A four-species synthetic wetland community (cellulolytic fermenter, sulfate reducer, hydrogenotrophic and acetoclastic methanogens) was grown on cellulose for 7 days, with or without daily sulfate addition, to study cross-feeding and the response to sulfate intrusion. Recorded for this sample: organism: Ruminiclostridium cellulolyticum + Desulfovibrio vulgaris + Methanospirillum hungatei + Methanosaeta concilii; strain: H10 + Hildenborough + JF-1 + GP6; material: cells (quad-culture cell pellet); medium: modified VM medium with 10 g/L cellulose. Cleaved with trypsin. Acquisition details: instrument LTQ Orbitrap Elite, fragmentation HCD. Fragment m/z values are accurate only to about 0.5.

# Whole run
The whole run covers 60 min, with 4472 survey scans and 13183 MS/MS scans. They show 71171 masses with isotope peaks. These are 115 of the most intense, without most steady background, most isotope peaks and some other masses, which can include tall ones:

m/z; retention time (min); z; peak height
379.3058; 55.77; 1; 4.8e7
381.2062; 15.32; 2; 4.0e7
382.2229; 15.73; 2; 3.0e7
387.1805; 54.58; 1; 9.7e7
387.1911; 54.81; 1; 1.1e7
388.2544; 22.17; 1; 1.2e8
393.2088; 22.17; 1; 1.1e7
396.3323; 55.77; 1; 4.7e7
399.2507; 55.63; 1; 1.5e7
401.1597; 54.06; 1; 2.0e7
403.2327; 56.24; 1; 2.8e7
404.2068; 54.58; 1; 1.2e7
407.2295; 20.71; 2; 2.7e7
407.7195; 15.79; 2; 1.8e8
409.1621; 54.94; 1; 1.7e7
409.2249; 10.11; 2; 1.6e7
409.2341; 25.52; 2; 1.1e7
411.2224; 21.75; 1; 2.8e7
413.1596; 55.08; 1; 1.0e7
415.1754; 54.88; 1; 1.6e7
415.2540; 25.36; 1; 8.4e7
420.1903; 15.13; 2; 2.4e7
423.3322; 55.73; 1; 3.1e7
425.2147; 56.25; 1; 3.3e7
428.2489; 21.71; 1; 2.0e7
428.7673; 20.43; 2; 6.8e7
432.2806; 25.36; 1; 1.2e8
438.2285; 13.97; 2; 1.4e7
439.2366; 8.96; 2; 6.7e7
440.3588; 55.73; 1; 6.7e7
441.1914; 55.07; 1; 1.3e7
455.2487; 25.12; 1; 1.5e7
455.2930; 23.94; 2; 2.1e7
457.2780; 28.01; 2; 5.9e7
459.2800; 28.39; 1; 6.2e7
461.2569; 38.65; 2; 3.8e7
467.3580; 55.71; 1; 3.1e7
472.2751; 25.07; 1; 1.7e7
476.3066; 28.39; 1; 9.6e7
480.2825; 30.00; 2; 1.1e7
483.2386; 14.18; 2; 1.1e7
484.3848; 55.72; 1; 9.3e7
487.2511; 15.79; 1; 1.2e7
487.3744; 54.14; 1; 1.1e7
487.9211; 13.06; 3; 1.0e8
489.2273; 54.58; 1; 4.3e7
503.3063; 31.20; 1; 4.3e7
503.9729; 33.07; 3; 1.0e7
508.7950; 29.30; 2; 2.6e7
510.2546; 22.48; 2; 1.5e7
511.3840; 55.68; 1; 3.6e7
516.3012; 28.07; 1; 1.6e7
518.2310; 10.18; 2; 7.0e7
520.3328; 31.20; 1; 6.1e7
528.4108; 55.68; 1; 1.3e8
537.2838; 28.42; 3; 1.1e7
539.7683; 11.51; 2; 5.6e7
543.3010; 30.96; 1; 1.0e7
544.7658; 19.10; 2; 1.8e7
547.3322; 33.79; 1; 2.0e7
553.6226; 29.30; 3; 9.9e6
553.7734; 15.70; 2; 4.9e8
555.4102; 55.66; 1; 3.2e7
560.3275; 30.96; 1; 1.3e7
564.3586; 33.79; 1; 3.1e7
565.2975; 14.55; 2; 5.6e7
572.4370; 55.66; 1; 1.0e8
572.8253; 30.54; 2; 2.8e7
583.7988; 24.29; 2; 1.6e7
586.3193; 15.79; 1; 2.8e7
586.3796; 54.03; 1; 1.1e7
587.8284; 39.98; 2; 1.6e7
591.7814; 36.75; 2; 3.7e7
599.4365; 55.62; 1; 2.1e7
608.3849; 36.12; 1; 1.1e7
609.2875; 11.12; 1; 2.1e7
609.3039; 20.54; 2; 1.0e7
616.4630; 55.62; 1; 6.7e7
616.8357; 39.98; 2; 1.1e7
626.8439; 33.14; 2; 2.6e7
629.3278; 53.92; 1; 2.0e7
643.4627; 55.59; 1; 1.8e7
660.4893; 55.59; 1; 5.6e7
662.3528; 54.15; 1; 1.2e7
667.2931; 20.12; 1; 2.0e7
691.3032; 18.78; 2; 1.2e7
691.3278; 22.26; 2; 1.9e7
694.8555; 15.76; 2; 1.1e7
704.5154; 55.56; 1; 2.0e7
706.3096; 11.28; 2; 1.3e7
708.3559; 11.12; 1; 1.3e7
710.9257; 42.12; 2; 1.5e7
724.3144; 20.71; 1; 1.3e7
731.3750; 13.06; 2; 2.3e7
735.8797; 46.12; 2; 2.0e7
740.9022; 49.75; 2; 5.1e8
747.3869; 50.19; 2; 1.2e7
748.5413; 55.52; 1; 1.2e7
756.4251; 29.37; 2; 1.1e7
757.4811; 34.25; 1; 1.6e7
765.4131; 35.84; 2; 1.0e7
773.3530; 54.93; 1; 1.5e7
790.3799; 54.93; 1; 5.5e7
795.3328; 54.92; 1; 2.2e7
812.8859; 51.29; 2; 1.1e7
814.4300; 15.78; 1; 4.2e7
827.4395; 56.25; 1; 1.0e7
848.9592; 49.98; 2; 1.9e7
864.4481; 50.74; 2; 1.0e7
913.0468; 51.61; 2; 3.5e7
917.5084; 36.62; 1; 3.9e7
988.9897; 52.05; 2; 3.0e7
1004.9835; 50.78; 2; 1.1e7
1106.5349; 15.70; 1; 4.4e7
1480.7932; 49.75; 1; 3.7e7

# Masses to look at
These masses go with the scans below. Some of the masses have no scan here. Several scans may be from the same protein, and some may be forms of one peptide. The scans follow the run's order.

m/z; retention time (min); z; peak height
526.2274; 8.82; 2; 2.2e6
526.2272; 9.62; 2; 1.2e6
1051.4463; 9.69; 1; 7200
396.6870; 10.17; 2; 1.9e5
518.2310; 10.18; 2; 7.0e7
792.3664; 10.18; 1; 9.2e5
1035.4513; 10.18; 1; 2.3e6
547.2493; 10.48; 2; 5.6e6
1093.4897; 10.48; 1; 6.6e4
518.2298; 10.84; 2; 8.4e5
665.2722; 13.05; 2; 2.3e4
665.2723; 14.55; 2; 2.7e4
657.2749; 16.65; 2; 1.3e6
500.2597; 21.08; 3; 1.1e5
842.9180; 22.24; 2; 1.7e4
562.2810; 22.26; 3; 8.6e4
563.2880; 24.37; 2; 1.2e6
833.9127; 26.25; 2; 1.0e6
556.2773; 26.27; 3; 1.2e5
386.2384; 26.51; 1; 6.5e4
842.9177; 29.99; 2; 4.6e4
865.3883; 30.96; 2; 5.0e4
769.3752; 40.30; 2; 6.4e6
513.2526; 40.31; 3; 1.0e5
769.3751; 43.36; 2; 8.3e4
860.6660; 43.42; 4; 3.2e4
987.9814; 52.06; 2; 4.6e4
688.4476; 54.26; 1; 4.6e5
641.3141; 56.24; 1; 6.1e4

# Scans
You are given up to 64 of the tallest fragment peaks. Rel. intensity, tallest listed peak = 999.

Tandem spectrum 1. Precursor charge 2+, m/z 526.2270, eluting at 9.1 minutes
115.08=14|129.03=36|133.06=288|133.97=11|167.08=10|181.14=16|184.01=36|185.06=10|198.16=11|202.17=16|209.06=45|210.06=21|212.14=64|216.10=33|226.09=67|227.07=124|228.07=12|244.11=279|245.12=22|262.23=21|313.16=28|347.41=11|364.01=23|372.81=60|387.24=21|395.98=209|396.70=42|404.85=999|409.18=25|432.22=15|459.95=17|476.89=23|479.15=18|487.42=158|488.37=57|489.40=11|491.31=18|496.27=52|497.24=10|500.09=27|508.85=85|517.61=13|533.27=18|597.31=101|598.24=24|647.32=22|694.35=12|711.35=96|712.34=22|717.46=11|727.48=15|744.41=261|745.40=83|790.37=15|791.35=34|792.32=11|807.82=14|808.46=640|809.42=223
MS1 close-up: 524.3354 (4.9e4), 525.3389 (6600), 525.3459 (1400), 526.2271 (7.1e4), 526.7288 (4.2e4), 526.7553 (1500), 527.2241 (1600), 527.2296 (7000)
Ions assigned: 262.23 y(2) +SR | 409.18 y(3) +M[+15.9949] | 496.27 y(4) +S | 597.31 y(5) +T | 711.35 y(6) +N | 808.46 y(7) +P | 404.85 y(7) 2+ | 244.11 b(2) +DQ | 791.35 y(7)-NH3 | 226.09 b(2)-H2O | 227.07 b(2)-NH3 | 216.10 a(2) | 313.16 a(3) | 497.24 y(4) isotope | 598.24 y(5) isotope | 712.34 y(6) isotope | 792.32 y(7)-NH3 isotope | 809.42 y(7) isotope
Candidate peptides: {"DQPNTSM[+15.9949]SR": 0.99}

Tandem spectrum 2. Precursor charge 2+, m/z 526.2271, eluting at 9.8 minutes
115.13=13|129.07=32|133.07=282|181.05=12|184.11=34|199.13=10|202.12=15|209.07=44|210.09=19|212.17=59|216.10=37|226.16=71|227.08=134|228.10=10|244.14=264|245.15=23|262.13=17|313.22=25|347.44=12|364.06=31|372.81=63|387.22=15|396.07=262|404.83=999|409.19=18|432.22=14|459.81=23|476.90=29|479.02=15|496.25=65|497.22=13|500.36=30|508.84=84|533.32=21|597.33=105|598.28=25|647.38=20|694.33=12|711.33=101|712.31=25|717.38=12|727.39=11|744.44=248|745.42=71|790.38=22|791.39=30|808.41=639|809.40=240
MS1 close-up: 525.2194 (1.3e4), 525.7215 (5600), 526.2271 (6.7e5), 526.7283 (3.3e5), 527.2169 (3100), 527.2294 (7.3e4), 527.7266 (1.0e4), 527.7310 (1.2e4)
The same precursor as scan 1. Shared peaks include that scan's b(2), y(3), y(4), y(5), y(6), y(7) and y(7) 2+.
Ions assigned: 409.19 y(3) +M[+15.9949]SR | 496.25 y(4) +S | 597.33 y(5) +T | 711.33 y(6) +N | 808.41 y(7) +P | 404.83 y(7) 2+ | 244.14 b(2) +DQ | 791.39 y(7)-NH3 | 226.16 b(2)-H2O | 227.08 b(2)-NH3 | 216.10 a(2) | 313.22 a(3) | 497.22 y(4) isotope | 598.28 y(5) isotope | 712.31 y(6) isotope | 809.40 y(7) isotope
Candidate peptides: {"DQPNTSM[+15.9949]SR": 0.99}

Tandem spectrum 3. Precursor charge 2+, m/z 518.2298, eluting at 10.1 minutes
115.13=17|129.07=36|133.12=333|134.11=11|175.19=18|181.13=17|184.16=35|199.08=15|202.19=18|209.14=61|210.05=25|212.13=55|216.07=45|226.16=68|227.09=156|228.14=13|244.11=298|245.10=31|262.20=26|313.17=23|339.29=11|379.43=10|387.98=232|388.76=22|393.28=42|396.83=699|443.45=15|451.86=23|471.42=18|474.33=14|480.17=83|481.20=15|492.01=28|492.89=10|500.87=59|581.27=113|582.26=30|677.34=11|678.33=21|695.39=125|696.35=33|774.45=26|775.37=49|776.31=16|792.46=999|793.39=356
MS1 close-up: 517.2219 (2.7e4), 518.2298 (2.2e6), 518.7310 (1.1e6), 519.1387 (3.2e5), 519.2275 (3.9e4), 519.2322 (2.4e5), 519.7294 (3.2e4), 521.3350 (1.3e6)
Compared with scan 1, the neutral mass is about 15.99 Da lighter. Shared peaks include scan 1's b(2) and y(2). Moved by the same mass: that scan's y(3) to 393.28, y(4) to 480.17, y(5) to 581.27, y(6) to 695.39, y(7) to 792.46.
Ions assigned: 175.19 y(1) +R | 262.20 y(2) +S | 393.28 y(3) +M | 480.17 y(4) +S | 581.27 y(5) +T | 695.39 y(6) +N | 792.46 y(7) +P | 396.83 y(7) 2+ | 244.11 b(2) +DQ | 678.33 y(6)-NH3 | 775.37 y(7)-NH3 | 387.98 y(7)-H2O 2+ | 226.16 b(2)-H2O | 227.09 b(2)-NH3 | 216.07 a(2) | 313.17 a(3) | 481.20 y(4) isotope | 582.26 y(5) isotope | 696.35 y(6) isotope | 776.31 y(7)-NH3 isotope | 793.39 y(7) isotope
Candidate peptides: {"DQPNTSMSR": 0.99}

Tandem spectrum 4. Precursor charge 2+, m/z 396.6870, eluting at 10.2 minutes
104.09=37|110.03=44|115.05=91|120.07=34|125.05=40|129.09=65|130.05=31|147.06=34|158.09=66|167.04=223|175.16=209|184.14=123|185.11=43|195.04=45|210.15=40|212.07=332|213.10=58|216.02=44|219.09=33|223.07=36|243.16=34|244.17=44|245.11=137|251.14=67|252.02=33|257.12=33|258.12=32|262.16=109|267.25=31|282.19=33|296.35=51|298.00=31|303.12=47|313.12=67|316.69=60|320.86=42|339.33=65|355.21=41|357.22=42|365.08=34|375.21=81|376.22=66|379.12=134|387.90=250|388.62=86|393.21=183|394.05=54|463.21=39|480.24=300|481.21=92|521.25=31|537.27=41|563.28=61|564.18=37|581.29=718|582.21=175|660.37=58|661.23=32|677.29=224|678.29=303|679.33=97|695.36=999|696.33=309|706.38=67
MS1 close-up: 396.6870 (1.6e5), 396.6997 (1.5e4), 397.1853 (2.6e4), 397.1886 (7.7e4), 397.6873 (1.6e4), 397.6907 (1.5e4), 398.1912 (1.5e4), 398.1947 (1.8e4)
Relative to scan 3, the neutral mass is about 243.09 Da lighter. The two peak together, so the shorter may have broken off the longer in the ion source. Recurring here: scan 3's y(1), y(2), y(3), y(4), y(5) and y(6).
Ions assigned: 175.16 y(1) +R | 262.16 y(2) +S | 393.21 y(3) +M | 480.24 y(4) +S | 581.29 y(5) +T | 695.36 y(6) +N | 212.07 b(2) +PN | 313.12 b(3) +T | 158.09 y(1)-NH3 | 244.17 y(2)-H2O | 245.11 y(2)-NH3 | 375.21 y(3)-H2O | 463.21 y(4)-NH3 | 563.28 y(5)-H2O | 677.29 y(6)-H2O | 678.29 y(6)-NH3 | 195.04 b(2)-NH3 | 184.14 a(2) | 387.90 parent-H2O 2+ | 104.09 immonium M | 394.05 y(3) isotope | 481.21 y(4) isotope | 582.21 y(5) isotope | 679.33 y(6)-NH3 isotope | 696.33 y(6) isotope
Candidate peptides: {"PNTSMSR": 0.99}

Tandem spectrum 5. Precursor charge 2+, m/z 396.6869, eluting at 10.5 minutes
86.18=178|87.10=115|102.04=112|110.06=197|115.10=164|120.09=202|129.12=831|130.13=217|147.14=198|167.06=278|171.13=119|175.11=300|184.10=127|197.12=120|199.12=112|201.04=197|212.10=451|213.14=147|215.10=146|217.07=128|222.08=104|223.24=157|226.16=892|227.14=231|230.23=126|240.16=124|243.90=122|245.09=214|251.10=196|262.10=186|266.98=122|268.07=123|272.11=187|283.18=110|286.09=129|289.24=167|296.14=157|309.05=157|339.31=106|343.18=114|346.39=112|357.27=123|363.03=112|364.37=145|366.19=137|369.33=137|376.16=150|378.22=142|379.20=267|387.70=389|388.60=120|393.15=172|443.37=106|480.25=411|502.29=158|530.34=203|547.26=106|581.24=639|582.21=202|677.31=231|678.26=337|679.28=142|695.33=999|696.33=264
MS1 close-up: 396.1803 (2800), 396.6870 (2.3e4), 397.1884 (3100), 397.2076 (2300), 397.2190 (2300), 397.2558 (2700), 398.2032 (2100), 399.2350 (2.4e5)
The same precursor as scan 4 and at about the same time. Recurring here: that scan's b(2), y(1), y(2), y(3), y(4), y(5) and y(6).
Ions assigned: 175.11 y(1) +R | 262.10 y(2) +S | 393.15 y(3) +M | 480.25 y(4) +S | 581.24 y(5) +T | 695.33 y(6) +N | 212.10 b(2) +PN | 245.09 y(2)-NH3 | 376.16 y(3)-NH3 | 677.31 y(6)-H2O | 678.26 y(6)-NH3 | 296.14 b(3)-NH3 | 184.10 a(2) | 387.70 parent-H2O 2+ | 582.21 y(5) isotope | 679.28 y(6)-NH3 isotope | 696.33 y(6) isotope
Candidate peptides: {"PNTSMSR": 0.99}

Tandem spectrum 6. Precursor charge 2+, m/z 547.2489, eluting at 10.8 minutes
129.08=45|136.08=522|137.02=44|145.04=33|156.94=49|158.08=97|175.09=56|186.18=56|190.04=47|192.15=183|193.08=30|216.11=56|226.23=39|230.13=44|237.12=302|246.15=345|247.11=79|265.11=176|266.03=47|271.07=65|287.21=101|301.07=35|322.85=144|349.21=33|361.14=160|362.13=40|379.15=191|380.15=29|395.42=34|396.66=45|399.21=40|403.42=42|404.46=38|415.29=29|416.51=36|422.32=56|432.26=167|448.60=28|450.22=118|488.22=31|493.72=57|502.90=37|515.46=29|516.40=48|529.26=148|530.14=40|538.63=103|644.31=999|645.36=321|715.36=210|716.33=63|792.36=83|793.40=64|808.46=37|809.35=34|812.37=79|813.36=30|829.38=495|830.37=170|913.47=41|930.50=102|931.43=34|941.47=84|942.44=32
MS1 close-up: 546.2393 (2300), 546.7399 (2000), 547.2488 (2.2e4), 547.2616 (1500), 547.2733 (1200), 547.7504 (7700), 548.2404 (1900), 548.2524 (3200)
Ions assigned: 175.09 y(1) +R | 246.15 y(2) +A | 432.26 y(4) +AD | 644.31 y(6) +PD | 322.85 y(6) 2+ | 715.36 y(7) +A | 829.38 y(8) +N | 930.50 y(9) +T | 265.11 b(2) +YT | 379.15 b(3) +N | 450.22 b(4) +A | 158.08 y(1)-NH3 | 812.37 y(8)-NH3 | 913.47 y(9)-NH3 | 237.12 a(2) | 361.14 y(3) or b(3)-H2O | 529.26 b(5)-H2O or y(5)-H2O | 380.15 b(3) isotope | 645.36 y(6) isotope | 813.36 y(8)-NH3 isotope | 931.43 y(9) isotope
Candidate peptides: {"YTNAPDADAR": 0.99}

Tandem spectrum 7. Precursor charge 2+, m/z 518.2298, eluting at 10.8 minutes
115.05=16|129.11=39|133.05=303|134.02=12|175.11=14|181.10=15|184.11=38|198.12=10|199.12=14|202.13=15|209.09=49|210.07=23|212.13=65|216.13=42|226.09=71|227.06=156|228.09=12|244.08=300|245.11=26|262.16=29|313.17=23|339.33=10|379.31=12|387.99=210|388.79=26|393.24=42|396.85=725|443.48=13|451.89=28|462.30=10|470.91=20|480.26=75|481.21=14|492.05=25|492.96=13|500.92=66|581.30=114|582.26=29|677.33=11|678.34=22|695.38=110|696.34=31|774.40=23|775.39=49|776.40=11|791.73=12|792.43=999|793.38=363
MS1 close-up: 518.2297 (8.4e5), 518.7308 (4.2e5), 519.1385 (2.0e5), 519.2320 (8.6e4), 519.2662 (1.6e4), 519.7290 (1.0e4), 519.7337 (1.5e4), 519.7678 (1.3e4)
The same precursor as scan 3. Recurring here: scan 3's y(1), y(2), y(3), y(4), y(5), y(6), y(7) and y(7) 2+.
Ions assigned: 175.11 y(1) +R | 262.16 y(2) +S | 393.24 y(3) +M | 480.26 y(4) +S | 581.30 y(5) +T | 695.38 y(6) +N | 792.43 y(7) +P | 396.85 y(7) 2+ | 244.08 b(2) +DQ | 678.34 y(6)-NH3 | 775.39 y(7)-NH3 | 387.99 y(7)-H2O 2+ | 226.09 b(2)-H2O | 227.06 b(2)-NH3 | 216.13 a(2) | 313.17 a(3) | 481.21 y(4) isotope | 582.26 y(5) isotope | 696.34 y(6) isotope | 776.40 y(7)-NH3 isotope | 793.38 y(7) isotope
Candidate peptides: {"DQPNTSMSR": 0.99}

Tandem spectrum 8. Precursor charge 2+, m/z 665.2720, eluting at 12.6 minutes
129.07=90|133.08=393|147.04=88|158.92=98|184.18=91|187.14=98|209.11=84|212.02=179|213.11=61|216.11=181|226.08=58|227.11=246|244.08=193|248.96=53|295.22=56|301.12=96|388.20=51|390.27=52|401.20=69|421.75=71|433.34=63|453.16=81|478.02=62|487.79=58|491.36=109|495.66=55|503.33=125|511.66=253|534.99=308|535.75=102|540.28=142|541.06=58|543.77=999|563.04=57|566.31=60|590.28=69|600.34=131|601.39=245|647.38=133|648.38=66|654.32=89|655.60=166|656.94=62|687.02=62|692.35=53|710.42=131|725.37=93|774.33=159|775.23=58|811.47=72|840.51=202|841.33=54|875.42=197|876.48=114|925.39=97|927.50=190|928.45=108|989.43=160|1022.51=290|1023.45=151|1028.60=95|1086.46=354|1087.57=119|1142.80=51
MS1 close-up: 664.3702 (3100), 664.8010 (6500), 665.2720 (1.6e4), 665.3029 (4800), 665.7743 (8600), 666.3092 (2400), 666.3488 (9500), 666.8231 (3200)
Relative to scan 2, the neutral mass is about 278.09 Da heavier. Shared peaks include that scan's b(2). Moved by the same mass, divided by the ion's charge: scan 2's y(4) to 774.33 (y(6) here), y(5) to 875.42 (y(7) here), y(6) to 989.43 (y(8) here), y(7) to 1086.46 (y(9) here), y(7) 2+ to 543.77 (y(9) 2+ here).
Ions assigned: 453.16 y(3) +RYD | 540.28 y(4) +S | 774.33 y(6) +SM[+15.9949] | 875.42 y(7) +T | 989.43 y(8) +N | 1086.46 y(9) +P | 543.77 y(9) 2+ | 244.08 b(2) +DQ | 534.99 y(9)-H2O 2+ | 226.08 b(2)-H2O | 227.11 b(2)-NH3 | 216.11 a(2) | 775.23 y(6) isotope | 876.48 y(7) isotope | 1087.57 y(9) isotope
Candidate peptides: {"DQPNTSM[+15.9949]SRYD": 0.99}

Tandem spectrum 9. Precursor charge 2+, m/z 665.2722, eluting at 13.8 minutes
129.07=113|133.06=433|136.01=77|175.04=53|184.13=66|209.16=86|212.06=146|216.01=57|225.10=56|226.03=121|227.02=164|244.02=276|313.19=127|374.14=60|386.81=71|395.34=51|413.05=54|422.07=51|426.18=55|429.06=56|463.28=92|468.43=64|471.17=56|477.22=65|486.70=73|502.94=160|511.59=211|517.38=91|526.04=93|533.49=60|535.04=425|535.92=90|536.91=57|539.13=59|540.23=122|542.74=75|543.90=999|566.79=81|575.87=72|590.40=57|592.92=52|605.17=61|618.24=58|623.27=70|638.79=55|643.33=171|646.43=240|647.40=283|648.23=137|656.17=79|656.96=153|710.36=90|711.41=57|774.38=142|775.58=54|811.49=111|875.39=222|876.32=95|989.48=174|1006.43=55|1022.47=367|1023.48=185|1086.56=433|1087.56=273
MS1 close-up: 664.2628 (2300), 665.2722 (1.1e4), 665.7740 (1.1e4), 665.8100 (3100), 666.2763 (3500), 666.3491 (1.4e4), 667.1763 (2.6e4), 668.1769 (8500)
The same precursor as scan 8. Shared peaks include that scan's b(2), y(4), y(6), y(7), y(8), y(9) and y(9) 2+.
Ions assigned: 540.23 y(4) | 774.38 y(6) +SM[+15.9949] | 875.39 y(7) +T | 989.48 y(8) +N | 1086.56 y(9) +P | 543.90 y(9) 2+ | 244.02 b(2) +DQ | 643.33 b(6) | 517.38 b(9) 2+ +M[+15.9949]SR | 535.04 y(9)-H2O 2+ | 226.03 b(2)-H2O | 227.02 b(2)-NH3 | 313.19 a(3) | 136.01 immonium Y | 775.58 y(6) isotope | 876.32 y(7) isotope | 1087.56 y(9) isotope
Candidate peptides: {"DQPNTSM[+15.9949]SRYD": 0.99}

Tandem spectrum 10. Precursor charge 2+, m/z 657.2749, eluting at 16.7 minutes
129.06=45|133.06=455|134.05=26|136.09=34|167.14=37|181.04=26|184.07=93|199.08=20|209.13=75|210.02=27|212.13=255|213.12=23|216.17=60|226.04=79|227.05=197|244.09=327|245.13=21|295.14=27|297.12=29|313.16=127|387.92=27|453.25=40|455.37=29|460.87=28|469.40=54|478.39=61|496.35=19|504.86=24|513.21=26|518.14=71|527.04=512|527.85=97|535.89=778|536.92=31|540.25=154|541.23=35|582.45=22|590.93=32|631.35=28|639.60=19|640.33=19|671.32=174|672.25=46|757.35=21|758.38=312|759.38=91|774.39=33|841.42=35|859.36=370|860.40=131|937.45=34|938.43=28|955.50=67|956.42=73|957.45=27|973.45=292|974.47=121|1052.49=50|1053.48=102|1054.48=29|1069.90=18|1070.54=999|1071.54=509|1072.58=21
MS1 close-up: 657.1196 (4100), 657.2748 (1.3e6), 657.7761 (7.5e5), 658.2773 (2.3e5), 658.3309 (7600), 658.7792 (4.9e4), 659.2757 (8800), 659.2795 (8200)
Compared with scan 8, this peptide measures about 15.99 Da lighter. The peaks in common include scan 8's b(2), y(3) and y(4). Moved by the same mass, divided by the ion's charge: that scan's y(6) to 758.38, y(7) to 859.36, y(8) to 973.45, y(9) to 1070.54, y(9) 2+ to 535.89.
Ions assigned: 134.05 y(1) +D | 297.12 y(2) +Y | 453.25 y(3) +R | 540.25 y(4) +S | 671.32 y(5) +M | 758.38 y(6) +S | 859.36 y(7) +T | 973.45 y(8) +N | 1070.54 y(9) +P | 535.89 y(9) 2+ | 244.09 b(2) +DQ | 774.39 b(7) | 841.42 y(7)-H2O | 955.50 y(8)-H2O | 956.42 y(8)-NH3 | 1052.49 y(9)-H2O | 1053.48 y(9)-NH3 | 226.04 b(2)-H2O | 227.05 b(2)-NH3 | 757.35 b(7)-NH3 | 216.17 a(2) | 313.16 a(3) | 136.09 immonium Y | 541.23 y(4) isotope | 672.25 y(5) isotope | 759.38 y(6) isotope | 860.40 y(7) isotope | 957.45 y(8)-NH3 isotope | 974.47 y(8) isotope | 1054.48 y(9)-NH3 isotope | 1071.54 y(9) isotope
Candidate peptides: {"DQPNTSMSRYD": 0.99}

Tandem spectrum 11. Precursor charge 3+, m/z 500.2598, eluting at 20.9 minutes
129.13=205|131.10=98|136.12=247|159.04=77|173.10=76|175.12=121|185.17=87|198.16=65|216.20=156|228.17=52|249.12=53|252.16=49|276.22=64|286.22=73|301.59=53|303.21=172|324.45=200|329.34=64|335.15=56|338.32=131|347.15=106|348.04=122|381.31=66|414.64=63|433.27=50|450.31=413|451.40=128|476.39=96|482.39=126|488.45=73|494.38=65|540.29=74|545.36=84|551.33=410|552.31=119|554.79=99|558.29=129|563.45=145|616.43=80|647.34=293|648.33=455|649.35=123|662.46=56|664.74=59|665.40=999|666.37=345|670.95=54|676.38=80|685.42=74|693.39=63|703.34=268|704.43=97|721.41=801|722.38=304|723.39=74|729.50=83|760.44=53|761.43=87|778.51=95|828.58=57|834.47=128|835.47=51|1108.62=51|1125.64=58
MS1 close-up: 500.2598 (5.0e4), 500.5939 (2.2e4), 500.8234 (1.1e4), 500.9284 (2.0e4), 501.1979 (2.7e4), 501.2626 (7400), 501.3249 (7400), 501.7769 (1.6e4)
Ions assigned: 175.12 y(1) +R | 303.21 y(2) +Q | 450.31 y(3) +F | 551.33 y(4) +T | 276.22 y(4) 2+ | 665.40 y(5) +N | 778.51 y(6) +I | 1125.64 y(9) +PSY | 563.45 y(9) 2+ | 670.95 y(11) 2+ +SK | 159.04 b(2) +GT | 558.29 b(6) | 834.47 b(8) +YI | 286.22 y(2)-NH3 | 433.27 y(3)-NH3 | 647.34 y(5)-H2O | 648.33 y(5)-NH3 | 760.44 y(6)-H2O | 761.43 y(6)-NH3 | 1108.62 y(9)-NH3 | 228.17 b(3)-H2O | 540.29 b(6)-H2O | 703.34 b(7)-H2O | 131.10 a(2) | 721.41 b(7) or y(12) 2+ | 494.38 parent-H2O 3+ | 136.12 immonium Y | 451.40 y(3) isotope | 552.31 y(4) isotope | 649.35 y(5)-NH3 isotope | 666.37 y(5) isotope | 704.43 b(7)-H2O isotope | 835.47 b(8) isotope
Candidate peptides: {"GTSKPSYINTFQR": 0.99}

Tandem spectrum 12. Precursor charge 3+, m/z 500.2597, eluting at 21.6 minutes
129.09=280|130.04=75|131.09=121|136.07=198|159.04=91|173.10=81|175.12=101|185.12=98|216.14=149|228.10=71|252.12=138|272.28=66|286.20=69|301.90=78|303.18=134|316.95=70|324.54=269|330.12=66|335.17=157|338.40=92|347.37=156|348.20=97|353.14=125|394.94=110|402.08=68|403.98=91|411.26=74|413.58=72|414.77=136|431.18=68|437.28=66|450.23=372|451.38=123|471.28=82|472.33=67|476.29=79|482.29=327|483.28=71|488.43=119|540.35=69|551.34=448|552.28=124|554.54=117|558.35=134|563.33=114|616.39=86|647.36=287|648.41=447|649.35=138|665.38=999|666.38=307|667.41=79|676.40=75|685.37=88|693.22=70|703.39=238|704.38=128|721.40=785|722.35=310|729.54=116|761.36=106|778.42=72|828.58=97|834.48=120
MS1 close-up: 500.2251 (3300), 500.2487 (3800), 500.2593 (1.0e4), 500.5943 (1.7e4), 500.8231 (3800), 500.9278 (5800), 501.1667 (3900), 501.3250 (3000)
Same precursor as scan 11. Recurring here: scan 11's b(8), y(1), y(2), y(3), y(4), y(5), y(6) and y(9) 2+.
Ions assigned: 175.12 y(1) +R | 303.18 y(2) +Q | 450.23 y(3) +F | 551.34 y(4) +T | 665.38 y(5) +N | 778.42 y(6) +I | 563.33 y(9) 2+ +PSY | 159.04 b(2) +GT | 558.35 b(6) | 834.48 b(8) +YI | 286.20 y(2)-NH3 | 647.36 y(5)-H2O | 228.10 b(3)-H2O | 540.35 b(6)-H2O | 703.39 b(7)-H2O | 131.09 a(2) | 471.28 b(5) or y(7) 2+ | 721.40 b(7) or y(12) 2+ | 136.07 immonium Y | 451.38 y(3) isotope | 552.28 y(4) isotope | 666.38 y(5) isotope | 704.38 b(7)-H2O isotope
Candidate peptides: {"GTSKPSYINTFQR": 0.99}

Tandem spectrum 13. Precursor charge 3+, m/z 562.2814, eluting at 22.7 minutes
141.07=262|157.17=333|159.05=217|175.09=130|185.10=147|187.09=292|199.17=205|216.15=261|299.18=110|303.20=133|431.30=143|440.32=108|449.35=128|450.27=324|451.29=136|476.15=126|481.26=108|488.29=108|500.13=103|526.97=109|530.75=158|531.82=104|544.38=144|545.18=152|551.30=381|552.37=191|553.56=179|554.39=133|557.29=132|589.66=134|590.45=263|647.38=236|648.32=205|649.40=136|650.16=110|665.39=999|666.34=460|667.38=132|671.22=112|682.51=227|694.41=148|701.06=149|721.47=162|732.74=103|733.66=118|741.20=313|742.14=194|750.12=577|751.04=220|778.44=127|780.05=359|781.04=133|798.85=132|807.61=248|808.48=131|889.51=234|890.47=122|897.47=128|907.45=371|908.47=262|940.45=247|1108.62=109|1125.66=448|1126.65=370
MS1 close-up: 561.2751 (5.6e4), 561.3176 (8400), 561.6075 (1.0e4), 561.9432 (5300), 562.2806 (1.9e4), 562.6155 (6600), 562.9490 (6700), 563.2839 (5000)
Against scan 11, this peptide measures about 186.06 Da heavier. Recurring here: scan 11's y(1), y(2), y(3), y(4), y(5), y(6), y(9) and y(11) 2+.
Ions assigned: 175.09 y(1) +R | 303.20 y(2) +Q | 450.27 y(3) +F | 551.30 y(4) +T | 665.39 y(5) +N | 778.44 y(6) +I | 1125.66 y(9) +PSY | 671.22 y(11) 2+ +SK | 721.47 y(12) 2+ +T | 750.12 y(13) 2+ +G | 807.61 y(14) 2+ +D | 187.09 b(2) +AD | 907.45 b(9) | 157.17 y(1)-H2O | 647.38 y(5)-H2O | 159.05 a(2) | 216.15 a(3) | 451.29 y(3) isotope | 666.34 y(5) isotope | 908.47 b(9) isotope | 1126.65 y(9) isotope
Candidate peptides: {"ADGTSKPSYINTFQR": 0.99}

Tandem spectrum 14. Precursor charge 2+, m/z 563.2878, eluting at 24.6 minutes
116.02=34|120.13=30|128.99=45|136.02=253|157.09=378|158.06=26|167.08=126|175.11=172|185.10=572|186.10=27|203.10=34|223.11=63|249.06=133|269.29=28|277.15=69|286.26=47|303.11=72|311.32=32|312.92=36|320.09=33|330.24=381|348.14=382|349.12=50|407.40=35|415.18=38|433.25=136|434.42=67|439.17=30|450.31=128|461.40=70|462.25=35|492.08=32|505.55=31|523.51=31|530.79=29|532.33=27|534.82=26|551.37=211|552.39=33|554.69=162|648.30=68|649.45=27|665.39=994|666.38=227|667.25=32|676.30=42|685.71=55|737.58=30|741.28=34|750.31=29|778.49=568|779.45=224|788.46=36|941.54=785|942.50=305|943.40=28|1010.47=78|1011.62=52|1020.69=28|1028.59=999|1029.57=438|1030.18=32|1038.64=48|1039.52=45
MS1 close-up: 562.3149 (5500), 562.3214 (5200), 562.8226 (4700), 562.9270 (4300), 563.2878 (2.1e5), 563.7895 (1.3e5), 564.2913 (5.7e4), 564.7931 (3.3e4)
Relative to scan 12, the neutral mass is about 373.20 Da lighter. The peaks in common include scan 12's y(1), y(2), y(3), y(4), y(5) and y(6). Shifted by that mass: that scan's b(6) to 185.10 (b(2) here), b(8) to 461.40 (b(4) here).
Ions assigned: 175.11 y(1) +R | 303.11 y(2) +Q | 450.31 y(3) +F | 551.37 y(4) +T | 665.39 y(5) +N | 778.49 y(6) +I | 941.54 y(7) +Y | 1028.59 y(8) +S | 185.10 b(2) +PS | 348.14 b(3) +Y | 461.40 b(4) +I | 676.30 b(6) +NT | 286.26 y(2)-NH3 | 433.25 y(3)-NH3 | 1010.47 y(8)-H2O | 167.08 b(2)-H2O | 330.24 b(3)-H2O | 157.09 a(2) | 120.13 immonium F | 136.02 immonium Y | 552.39 y(4) isotope | 666.38 y(5) isotope | 779.45 y(6) isotope | 942.50 y(7) isotope | 1029.57 y(8) isotope
Candidate peptides: {"PSYINTFQR": 0.99}

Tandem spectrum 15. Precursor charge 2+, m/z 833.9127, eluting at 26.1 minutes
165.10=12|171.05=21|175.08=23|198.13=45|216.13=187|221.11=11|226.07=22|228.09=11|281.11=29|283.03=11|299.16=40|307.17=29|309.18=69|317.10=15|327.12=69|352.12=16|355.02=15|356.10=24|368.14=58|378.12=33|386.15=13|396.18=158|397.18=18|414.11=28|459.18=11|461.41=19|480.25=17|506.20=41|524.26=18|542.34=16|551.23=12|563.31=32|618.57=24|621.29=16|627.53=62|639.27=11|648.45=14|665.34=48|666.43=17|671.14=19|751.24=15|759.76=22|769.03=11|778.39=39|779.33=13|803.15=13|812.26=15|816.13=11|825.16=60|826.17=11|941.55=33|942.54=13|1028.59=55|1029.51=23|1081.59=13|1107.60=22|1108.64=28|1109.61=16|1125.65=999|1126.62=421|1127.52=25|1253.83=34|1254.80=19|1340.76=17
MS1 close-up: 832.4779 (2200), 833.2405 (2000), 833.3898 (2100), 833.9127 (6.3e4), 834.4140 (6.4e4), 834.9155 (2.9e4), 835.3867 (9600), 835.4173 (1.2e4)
Against scan 13, the neutral mass is about 18.01 Da lighter. Shared peaks include scan 13's y(1), y(5), y(6) and y(9).
Ions assigned: 175.08 y(1) +R | 665.34 y(5) | 778.39 y(6) +I | 941.55 y(7) +Y | 1028.59 y(8) +S | 1125.65 y(9) +P | 563.31 y(9) 2+ | 1253.83 y(10) +K | 627.53 y(10) 2+ | 226.07 b(3) +AD[-18.0106]G | 327.12 b(4) +T | 414.11 b(5) +S | 1107.60 y(9)-H2O | 1108.64 y(9)-NH3 | 309.18 b(4)-H2O | 396.18 b(5)-H2O | 198.13 a(3) | 299.16 a(4) | 825.16 parent-H2O 2+ | 397.18 b(5)-H2O isotope | 666.43 y(5) isotope | 779.33 y(6) isotope | 942.54 y(7) isotope | 1029.51 y(8) isotope | 1109.61 y(9)-NH3 isotope | 1126.62 y(9) isotope | 1254.80 y(10) isotope
Candidate peptides: {"AD[-18.0106]GTSKPSYINTFQR": 0.85}

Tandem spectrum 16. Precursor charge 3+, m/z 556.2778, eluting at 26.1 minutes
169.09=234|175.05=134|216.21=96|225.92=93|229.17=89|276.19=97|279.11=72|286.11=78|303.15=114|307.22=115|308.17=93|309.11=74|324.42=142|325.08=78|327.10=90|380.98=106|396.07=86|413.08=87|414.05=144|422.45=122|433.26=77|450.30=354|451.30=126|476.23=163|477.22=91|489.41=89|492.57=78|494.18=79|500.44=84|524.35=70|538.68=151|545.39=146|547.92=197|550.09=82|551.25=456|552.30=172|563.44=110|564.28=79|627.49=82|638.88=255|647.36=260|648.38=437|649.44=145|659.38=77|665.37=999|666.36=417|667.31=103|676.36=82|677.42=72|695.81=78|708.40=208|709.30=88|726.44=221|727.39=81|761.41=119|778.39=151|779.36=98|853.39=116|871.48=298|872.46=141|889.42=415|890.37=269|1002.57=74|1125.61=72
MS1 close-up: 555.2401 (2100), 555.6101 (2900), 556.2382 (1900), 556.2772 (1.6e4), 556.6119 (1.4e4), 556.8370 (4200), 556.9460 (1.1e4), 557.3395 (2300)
The same neutral mass as scan 15, in a different charge state and at about the same time. The peaks in common include that scan's b(4), b(5), y(1), y(5), y(6), y(9), y(9) 2+ and y(10) 2+.
Ions assigned: 175.05 y(1) +R | 303.15 y(2) +Q | 450.30 y(3) +F | 551.25 y(4) +T | 276.19 y(4) 2+ | 665.37 y(5) +N | 778.39 y(6) +I | 1125.61 y(9) +PSY | 563.44 y(9) 2+ | 627.49 y(10) 2+ +K | 500.44 y(13) 3+ +GTS | 169.09 b(2) +AD[-18.0106] | 327.10 b(4) +GT | 414.05 b(5) +S | 726.44 b(8) +KPS | 889.42 b(9) +Y | 1002.57 b(10) +I | 286.11 y(2)-NH3 | 433.26 y(3)-NH3 | 647.36 y(5)-H2O | 648.38 y(5)-NH3 | 761.41 y(6)-NH3 | 396.07 b(5)-H2O | 524.35 b(6)-H2O | 225.92 b(3) or y(3) 2+ | 451.30 y(3) isotope | 552.30 y(4) isotope | 649.44 y(5)-NH3 isotope | 666.36 y(5) isotope | 727.39 b(8) isotope | 779.36 y(6) isotope | 890.37 b(9) isotope
Candidate peptides: {"AD[-18.0106]GTSKPSYINTFQR": 0.80, "ADGT[-18.0106]SKPSYINTFQR": 0.05}

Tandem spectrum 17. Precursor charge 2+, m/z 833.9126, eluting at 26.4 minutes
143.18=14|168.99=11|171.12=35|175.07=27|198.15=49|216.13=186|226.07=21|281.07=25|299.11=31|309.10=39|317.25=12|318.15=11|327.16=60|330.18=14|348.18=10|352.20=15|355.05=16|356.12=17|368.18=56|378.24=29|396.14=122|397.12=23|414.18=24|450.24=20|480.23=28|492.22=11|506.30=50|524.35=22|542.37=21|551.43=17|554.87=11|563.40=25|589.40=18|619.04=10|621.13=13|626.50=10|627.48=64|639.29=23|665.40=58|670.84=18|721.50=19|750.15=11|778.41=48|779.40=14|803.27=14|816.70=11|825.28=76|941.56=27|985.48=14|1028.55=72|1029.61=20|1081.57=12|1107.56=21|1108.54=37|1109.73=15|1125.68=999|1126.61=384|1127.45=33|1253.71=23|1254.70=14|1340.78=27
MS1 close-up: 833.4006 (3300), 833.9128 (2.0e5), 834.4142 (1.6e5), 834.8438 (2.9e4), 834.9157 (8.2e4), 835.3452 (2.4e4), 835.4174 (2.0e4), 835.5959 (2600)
Same precursor as scan 15 and at about the same time. Shared peaks include scan 15's y(5), y(6), y(7), y(8), y(9), y(9) 2+, y(10) and y(10) 2+.
Ions assigned: 175.07 y(1) +R | 450.24 y(3) +FQ | 665.40 y(5) +NT | 778.41 y(6) +I | 941.56 y(7) +Y | 1028.55 y(8) +S | 1125.68 y(9) +P | 563.40 y(9) 2+ | 1253.71 y(10) +K | 627.48 y(10) 2+ | 1340.78 y(11) +S | 226.07 b(3) +AD[-18.0106]G | 327.16 b(4) +T | 414.18 b(5) +S | 542.37 b(6) +K | 639.29 b(7) +P | 1107.56 y(9)-H2O | 1108.54 y(9)-NH3 | 309.10 b(4)-H2O | 396.14 b(5)-H2O | 524.35 b(6)-H2O | 198.15 a(3) | 299.11 a(4) | 397.12 b(5)-H2O isotope | 779.40 y(6) isotope | 1029.61 y(8) isotope | 1109.73 y(9)-NH3 isotope | 1126.61 y(9) isotope | 1254.70 y(10) isotope
Candidate peptides: {"AD[-18.0106]GTSKPSYINTFQR": 0.85}

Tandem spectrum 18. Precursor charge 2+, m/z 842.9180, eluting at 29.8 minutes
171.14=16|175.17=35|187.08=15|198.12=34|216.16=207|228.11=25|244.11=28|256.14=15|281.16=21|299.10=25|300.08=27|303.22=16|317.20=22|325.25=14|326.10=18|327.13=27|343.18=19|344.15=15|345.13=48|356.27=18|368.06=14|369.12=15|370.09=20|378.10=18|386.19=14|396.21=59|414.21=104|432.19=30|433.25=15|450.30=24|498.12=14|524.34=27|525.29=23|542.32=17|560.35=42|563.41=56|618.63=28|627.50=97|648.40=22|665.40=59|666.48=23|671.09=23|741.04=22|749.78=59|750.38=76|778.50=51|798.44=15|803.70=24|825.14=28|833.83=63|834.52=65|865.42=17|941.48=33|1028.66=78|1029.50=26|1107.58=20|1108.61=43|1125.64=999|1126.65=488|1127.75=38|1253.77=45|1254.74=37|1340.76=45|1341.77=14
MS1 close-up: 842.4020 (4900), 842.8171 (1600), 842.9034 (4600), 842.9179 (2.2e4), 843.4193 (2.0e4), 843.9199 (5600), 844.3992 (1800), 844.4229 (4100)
The same neutral mass as scan 13, in a different charge state, but 7 min later. The peaks in common include that scan's y(1), y(2), y(3), y(5), y(6), y(9) and y(11) 2+.
Ions assigned: 175.17 y(1) +R | 303.22 y(2) +Q | 450.30 y(3) +F | 665.40 y(5) +NT | 778.50 y(6) +I | 941.48 y(7) +Y | 1028.66 y(8) +S | 1125.64 y(9) +P | 563.41 y(9) 2+ | 1253.77 y(10) +K | 627.50 y(10) 2+ | 1340.76 y(11) +S | 671.09 y(11) 2+ | 244.11 b(3) +ADG | 345.13 b(4) +T | 432.19 b(5) +S | 560.35 b(6) +K | 648.40 y(5)-NH3 | 1107.58 y(9)-H2O | 1108.61 y(9)-NH3 | 327.13 b(4)-H2O | 414.21 b(5)-H2O | 542.32 b(6)-H2O | 216.16 a(3) | 317.20 a(4) | 666.48 y(5) isotope | 1029.50 y(8) isotope | 1126.65 y(9) isotope | 1254.74 y(10) isotope | 1341.77 y(11) isotope
Candidate peptides: {"ADGTSKPSYINTFQR": 0.99}

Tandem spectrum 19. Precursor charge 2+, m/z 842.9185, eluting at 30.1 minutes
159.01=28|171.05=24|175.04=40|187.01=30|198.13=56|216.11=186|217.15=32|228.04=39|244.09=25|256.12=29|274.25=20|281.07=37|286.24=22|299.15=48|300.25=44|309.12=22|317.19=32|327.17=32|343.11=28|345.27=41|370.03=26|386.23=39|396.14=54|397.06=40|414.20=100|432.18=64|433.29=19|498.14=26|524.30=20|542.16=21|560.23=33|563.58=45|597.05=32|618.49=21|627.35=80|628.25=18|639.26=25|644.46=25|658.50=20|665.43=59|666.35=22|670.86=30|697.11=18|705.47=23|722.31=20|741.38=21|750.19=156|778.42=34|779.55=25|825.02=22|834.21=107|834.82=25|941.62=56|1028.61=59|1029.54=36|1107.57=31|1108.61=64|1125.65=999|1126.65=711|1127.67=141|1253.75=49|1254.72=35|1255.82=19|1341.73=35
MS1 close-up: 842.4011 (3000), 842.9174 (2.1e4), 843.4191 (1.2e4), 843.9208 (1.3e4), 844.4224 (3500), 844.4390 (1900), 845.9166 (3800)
The same neutral mass as scan 13, in a different charge state, but 7 min later. The peaks in common include scan 13's b(2), y(5), y(6), y(9) and y(13) 2+.
Ions assigned: 665.43 y(5) | 778.42 y(6) +I | 941.62 y(7) +Y | 1028.61 y(8) +S | 1125.65 y(9) +P | 1253.75 y(10) +K | 627.35 y(10) 2+ | 750.19 y(13) 2+ +GTS | 187.01 b(2) +AD | 244.09 b(3) +G | 345.27 b(4) +T | 432.18 b(5) +S | 560.23 b(6) +K | 286.24 y(2)-NH3 | 1107.57 y(9)-H2O | 1108.61 y(9)-NH3 | 327.17 b(4)-H2O | 414.20 b(5)-H2O | 216.11 a(3) | 317.19 a(4) | 834.21 parent-H2O 2+ | 666.35 y(5) isotope | 1029.54 y(8) isotope | 1126.65 y(9) isotope | 1254.72 y(10) isotope
Candidate peptides: {"ADGTSKPSYINTFQR": 0.99}

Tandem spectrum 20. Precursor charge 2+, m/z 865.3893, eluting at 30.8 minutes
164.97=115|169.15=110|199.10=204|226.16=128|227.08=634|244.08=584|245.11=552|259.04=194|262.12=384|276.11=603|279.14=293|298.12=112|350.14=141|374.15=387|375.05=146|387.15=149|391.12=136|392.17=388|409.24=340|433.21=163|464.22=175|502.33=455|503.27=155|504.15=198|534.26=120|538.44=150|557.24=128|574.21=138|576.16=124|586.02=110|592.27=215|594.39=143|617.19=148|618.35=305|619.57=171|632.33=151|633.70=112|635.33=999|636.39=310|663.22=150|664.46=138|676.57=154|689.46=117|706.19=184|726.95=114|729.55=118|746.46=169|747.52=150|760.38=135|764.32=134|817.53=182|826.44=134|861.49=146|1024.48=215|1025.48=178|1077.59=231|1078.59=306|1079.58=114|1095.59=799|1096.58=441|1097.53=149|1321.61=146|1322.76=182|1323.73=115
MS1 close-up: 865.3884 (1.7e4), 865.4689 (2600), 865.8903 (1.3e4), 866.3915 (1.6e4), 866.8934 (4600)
Ions assigned: 262.12 y(2) +QD | 409.24 y(3) +F | 635.33 y(5) +PE | 706.19 y(6) +A | 279.14 b(2) +YD | 350.14 b(3) +A | 464.22 b(4) +N | 592.27 b(5) +K | 689.46 b(6) +P | 760.38 b(7) +A | 861.49 b(8) +T | 1024.48 b(9) +Y | 1095.59 b(10) +A | 1321.61 b(12) +PE | 244.08 y(2)-H2O | 392.17 y(3)-NH3 | 574.21 b(5)-H2O | 1077.59 b(10)-H2O | 636.39 y(5) isotope | 1025.48 b(9) isotope | 1096.58 b(10) isotope
Candidate peptides: {"YDANKPATYAPEFQD": 0.99}

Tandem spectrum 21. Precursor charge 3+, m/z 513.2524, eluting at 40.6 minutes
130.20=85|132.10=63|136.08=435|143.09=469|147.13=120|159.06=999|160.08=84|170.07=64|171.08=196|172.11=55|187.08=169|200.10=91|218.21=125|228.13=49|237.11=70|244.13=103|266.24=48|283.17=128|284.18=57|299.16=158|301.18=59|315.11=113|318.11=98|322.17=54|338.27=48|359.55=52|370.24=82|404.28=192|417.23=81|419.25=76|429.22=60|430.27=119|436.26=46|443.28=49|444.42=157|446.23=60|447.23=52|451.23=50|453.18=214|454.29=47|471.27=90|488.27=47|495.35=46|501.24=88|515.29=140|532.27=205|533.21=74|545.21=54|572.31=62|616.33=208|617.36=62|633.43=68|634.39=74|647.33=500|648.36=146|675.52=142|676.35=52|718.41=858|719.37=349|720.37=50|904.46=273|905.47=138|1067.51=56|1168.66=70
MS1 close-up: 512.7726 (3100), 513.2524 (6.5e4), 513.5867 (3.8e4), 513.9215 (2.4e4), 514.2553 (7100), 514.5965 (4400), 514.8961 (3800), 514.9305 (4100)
Ions assigned: 147.13 y(1) +K | 218.21 y(2) +A | 404.28 y(3) +W | 532.27 y(4) +Q | 647.33 y(5) +D | 718.41 y(6) +A | 904.46 y(7) +W | 1067.51 y(8) +Y | 1168.66 y(9) +T | 171.08 b(2) +AV | 299.16 b(3) +Q | 370.24 b(4) +A | 471.27 b(5) +T | 634.39 b(6) +Y | 318.11 b(6) 2+ | 446.23 b(8) 2+ +WA | 200.10 y(2)-H2O | 515.29 y(4)-NH3 | 675.52 y(11)-H2O 2+ | 616.33 b(6)-H2O | 143.09 a(2) | 443.28 a(5) | 453.18 b(5)-H2O or y(7) 2+ | 136.08 immonium Y | 159.06 immonium W | 533.21 y(4) isotope | 648.36 y(5) isotope | 719.37 y(6) isotope | 905.47 y(7) isotope
Candidate peptides: {"AVQATYWADQWAK": 0.99}

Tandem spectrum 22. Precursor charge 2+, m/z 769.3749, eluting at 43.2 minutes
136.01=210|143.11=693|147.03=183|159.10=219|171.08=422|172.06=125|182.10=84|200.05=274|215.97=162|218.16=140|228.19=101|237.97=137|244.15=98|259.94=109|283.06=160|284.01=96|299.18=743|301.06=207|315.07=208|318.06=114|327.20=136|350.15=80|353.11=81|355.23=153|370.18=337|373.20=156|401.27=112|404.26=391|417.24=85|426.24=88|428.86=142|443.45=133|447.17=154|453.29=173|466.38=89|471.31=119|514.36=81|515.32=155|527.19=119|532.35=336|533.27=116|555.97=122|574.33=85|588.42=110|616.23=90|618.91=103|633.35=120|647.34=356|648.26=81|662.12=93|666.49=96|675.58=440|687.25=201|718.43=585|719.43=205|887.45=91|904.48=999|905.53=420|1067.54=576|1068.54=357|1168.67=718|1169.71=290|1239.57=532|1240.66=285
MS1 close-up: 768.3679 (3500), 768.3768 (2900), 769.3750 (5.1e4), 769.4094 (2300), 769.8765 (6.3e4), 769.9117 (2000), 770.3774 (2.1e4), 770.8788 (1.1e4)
Same neutral mass as scan 21, at another charge, but 3 min later. The peaks in common include that scan's y(2), y(3), y(4), y(5), y(6), y(7), y(8) and y(9).
Ions assigned: 147.03 y(1) +K | 218.16 y(2) +A | 404.26 y(3) +W | 532.35 y(4) +Q | 647.34 y(5) +D | 718.43 y(6) +A | 904.48 y(7) +W | 1067.54 y(8) +Y | 1168.67 y(9) +T | 1239.57 y(10) +A | 171.08 b(2) +AV | 299.18 b(3) +Q | 370.18 b(4) +A | 471.31 b(5) +T | 514.36 y(4)-H2O | 515.32 y(4)-NH3 | 887.45 y(7)-NH3 | 453.29 b(5)-H2O | 143.11 a(2) | 136.01 immonium Y | 159.10 immonium W | 533.27 y(4) isotope | 648.26 y(5) isotope | 719.43 y(6) isotope | 905.53 y(7) isotope | 1068.54 y(8) isotope | 1169.71 y(9) isotope | 1240.66 y(10) isotope
Candidate peptides: {"AVQATYWADQWAK": 0.99}

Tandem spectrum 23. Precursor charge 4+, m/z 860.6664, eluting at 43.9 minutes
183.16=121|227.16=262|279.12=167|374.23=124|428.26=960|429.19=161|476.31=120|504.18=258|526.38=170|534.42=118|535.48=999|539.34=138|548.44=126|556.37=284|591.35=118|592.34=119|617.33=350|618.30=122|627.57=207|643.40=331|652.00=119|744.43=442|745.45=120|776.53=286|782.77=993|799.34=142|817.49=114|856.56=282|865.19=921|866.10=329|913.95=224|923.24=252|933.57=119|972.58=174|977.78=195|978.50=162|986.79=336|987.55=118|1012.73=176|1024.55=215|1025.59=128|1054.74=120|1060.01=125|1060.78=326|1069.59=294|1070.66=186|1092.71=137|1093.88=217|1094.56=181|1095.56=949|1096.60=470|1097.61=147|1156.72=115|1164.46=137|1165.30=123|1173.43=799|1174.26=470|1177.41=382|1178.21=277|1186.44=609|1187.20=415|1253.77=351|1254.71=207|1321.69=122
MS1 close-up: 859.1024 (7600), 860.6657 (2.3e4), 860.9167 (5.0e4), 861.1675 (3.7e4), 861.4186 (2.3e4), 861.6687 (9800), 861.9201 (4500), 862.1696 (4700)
Against scan 20, the neutral mass is about 1709.87 Da heavier. Shared peaks include that scan's b(2), b(5), b(9), b(10) and b(12).
Ions assigned: 428.26 y(4) | 556.37 y(5) +Q | 643.40 y(6) +S | 744.43 y(7) +T | 972.58 y(9) +LD | 1069.59 y(10) +P | 535.48 y(10) 2+ | 1156.72 y(11) +S | 1253.77 y(12) +P | 627.57 y(12) 2+ | 865.19 y(16) 2+ | 986.79 y(18) 2+ +QD | 1060.01 y(19) 2+ +F | 1173.43 y(21) 2+ +PE | 782.77 y(21) 3+ | 1054.74 y(29) 3+ | 279.12 b(2) +YD | 592.34 b(5) +ANK | 1024.55 b(9) | 1095.56 b(10) +A | 548.44 b(10) 2+ | 1321.69 b(12) +PE | 1012.73 b(18) 2+ | 1186.44 b(21) 2+ +YPS | 429.19 y(4) isotope | 745.45 y(7) isotope | 1025.59 b(9) isotope | 1070.66 y(10) isotope | 1096.60 b(10) isotope | 1254.71 y(12) isotope
Candidate peptides: {"YDANKPATYAPEFQDPSKYPSPLDTSQPVGR": 0.99}

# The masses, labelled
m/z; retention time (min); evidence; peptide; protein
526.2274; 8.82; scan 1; DQPNTSM[+15.9949]SR; celCCF
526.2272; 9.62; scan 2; DQPNTSM[+15.9949]SR; celCCF
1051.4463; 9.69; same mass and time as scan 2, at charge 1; DQPNTSM[+15.9949]SR; celCCF
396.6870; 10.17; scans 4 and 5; PNTSMSR; celCCF
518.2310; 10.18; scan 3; DQPNTSMSR; celCCF
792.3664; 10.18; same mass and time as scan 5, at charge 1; PNTSMSR; celCCF
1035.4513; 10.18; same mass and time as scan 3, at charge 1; DQPNTSMSR; celCCF
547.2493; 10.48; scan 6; YTNAPDADAR; celCCF
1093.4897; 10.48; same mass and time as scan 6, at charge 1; YTNAPDADAR; celCCF
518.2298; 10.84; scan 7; DQPNTSMSR; celCCF
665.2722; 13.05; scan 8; DQPNTSM[+15.9949]SRYD; celCCF
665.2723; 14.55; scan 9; DQPNTSM[+15.9949]SRYD; celCCF
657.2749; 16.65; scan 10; DQPNTSMSRYD; celCCF
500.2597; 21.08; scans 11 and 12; GTSKPSYINTFQR; celCCF
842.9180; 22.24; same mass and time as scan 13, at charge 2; ADGTSKPSYINTFQR; celCCF
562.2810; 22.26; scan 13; ADGTSKPSYINTFQR; celCCF
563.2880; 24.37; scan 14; PSYINTFQR; celCCF
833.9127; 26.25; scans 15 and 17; AD[-18.0106]GTSKPSYINTFQR; celCCF
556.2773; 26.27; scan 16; AD[-18.0106]GTSKPSYINTFQR (site uncertain); celCCF
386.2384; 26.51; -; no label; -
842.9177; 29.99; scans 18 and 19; ADGTSKPSYINTFQR; celCCF
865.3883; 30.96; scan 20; YDANKPATYAPEFQD; celCCF
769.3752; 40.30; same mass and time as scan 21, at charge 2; AVQATYWADQWAK; celCCF
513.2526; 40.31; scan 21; AVQATYWADQWAK; celCCF
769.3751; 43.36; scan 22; AVQATYWADQWAK; celCCF
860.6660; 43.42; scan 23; YDANKPATYAPEFQDPSKYPSPLDTSQPVGR; celCCF
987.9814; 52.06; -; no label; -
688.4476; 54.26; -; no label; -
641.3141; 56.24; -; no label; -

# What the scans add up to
- Scans 1, 2, 3, 4, 5, 6, 7, 8, 9, 10, 11, 12, 13, 14, 15, 16, 17, 18, 19, 20, 21, 22 and 23: 10 peptides of Endoglucanase F (celCCF, P37698). These scans cover residues 123-162, 197-211 and 254-276 of its 722 residues.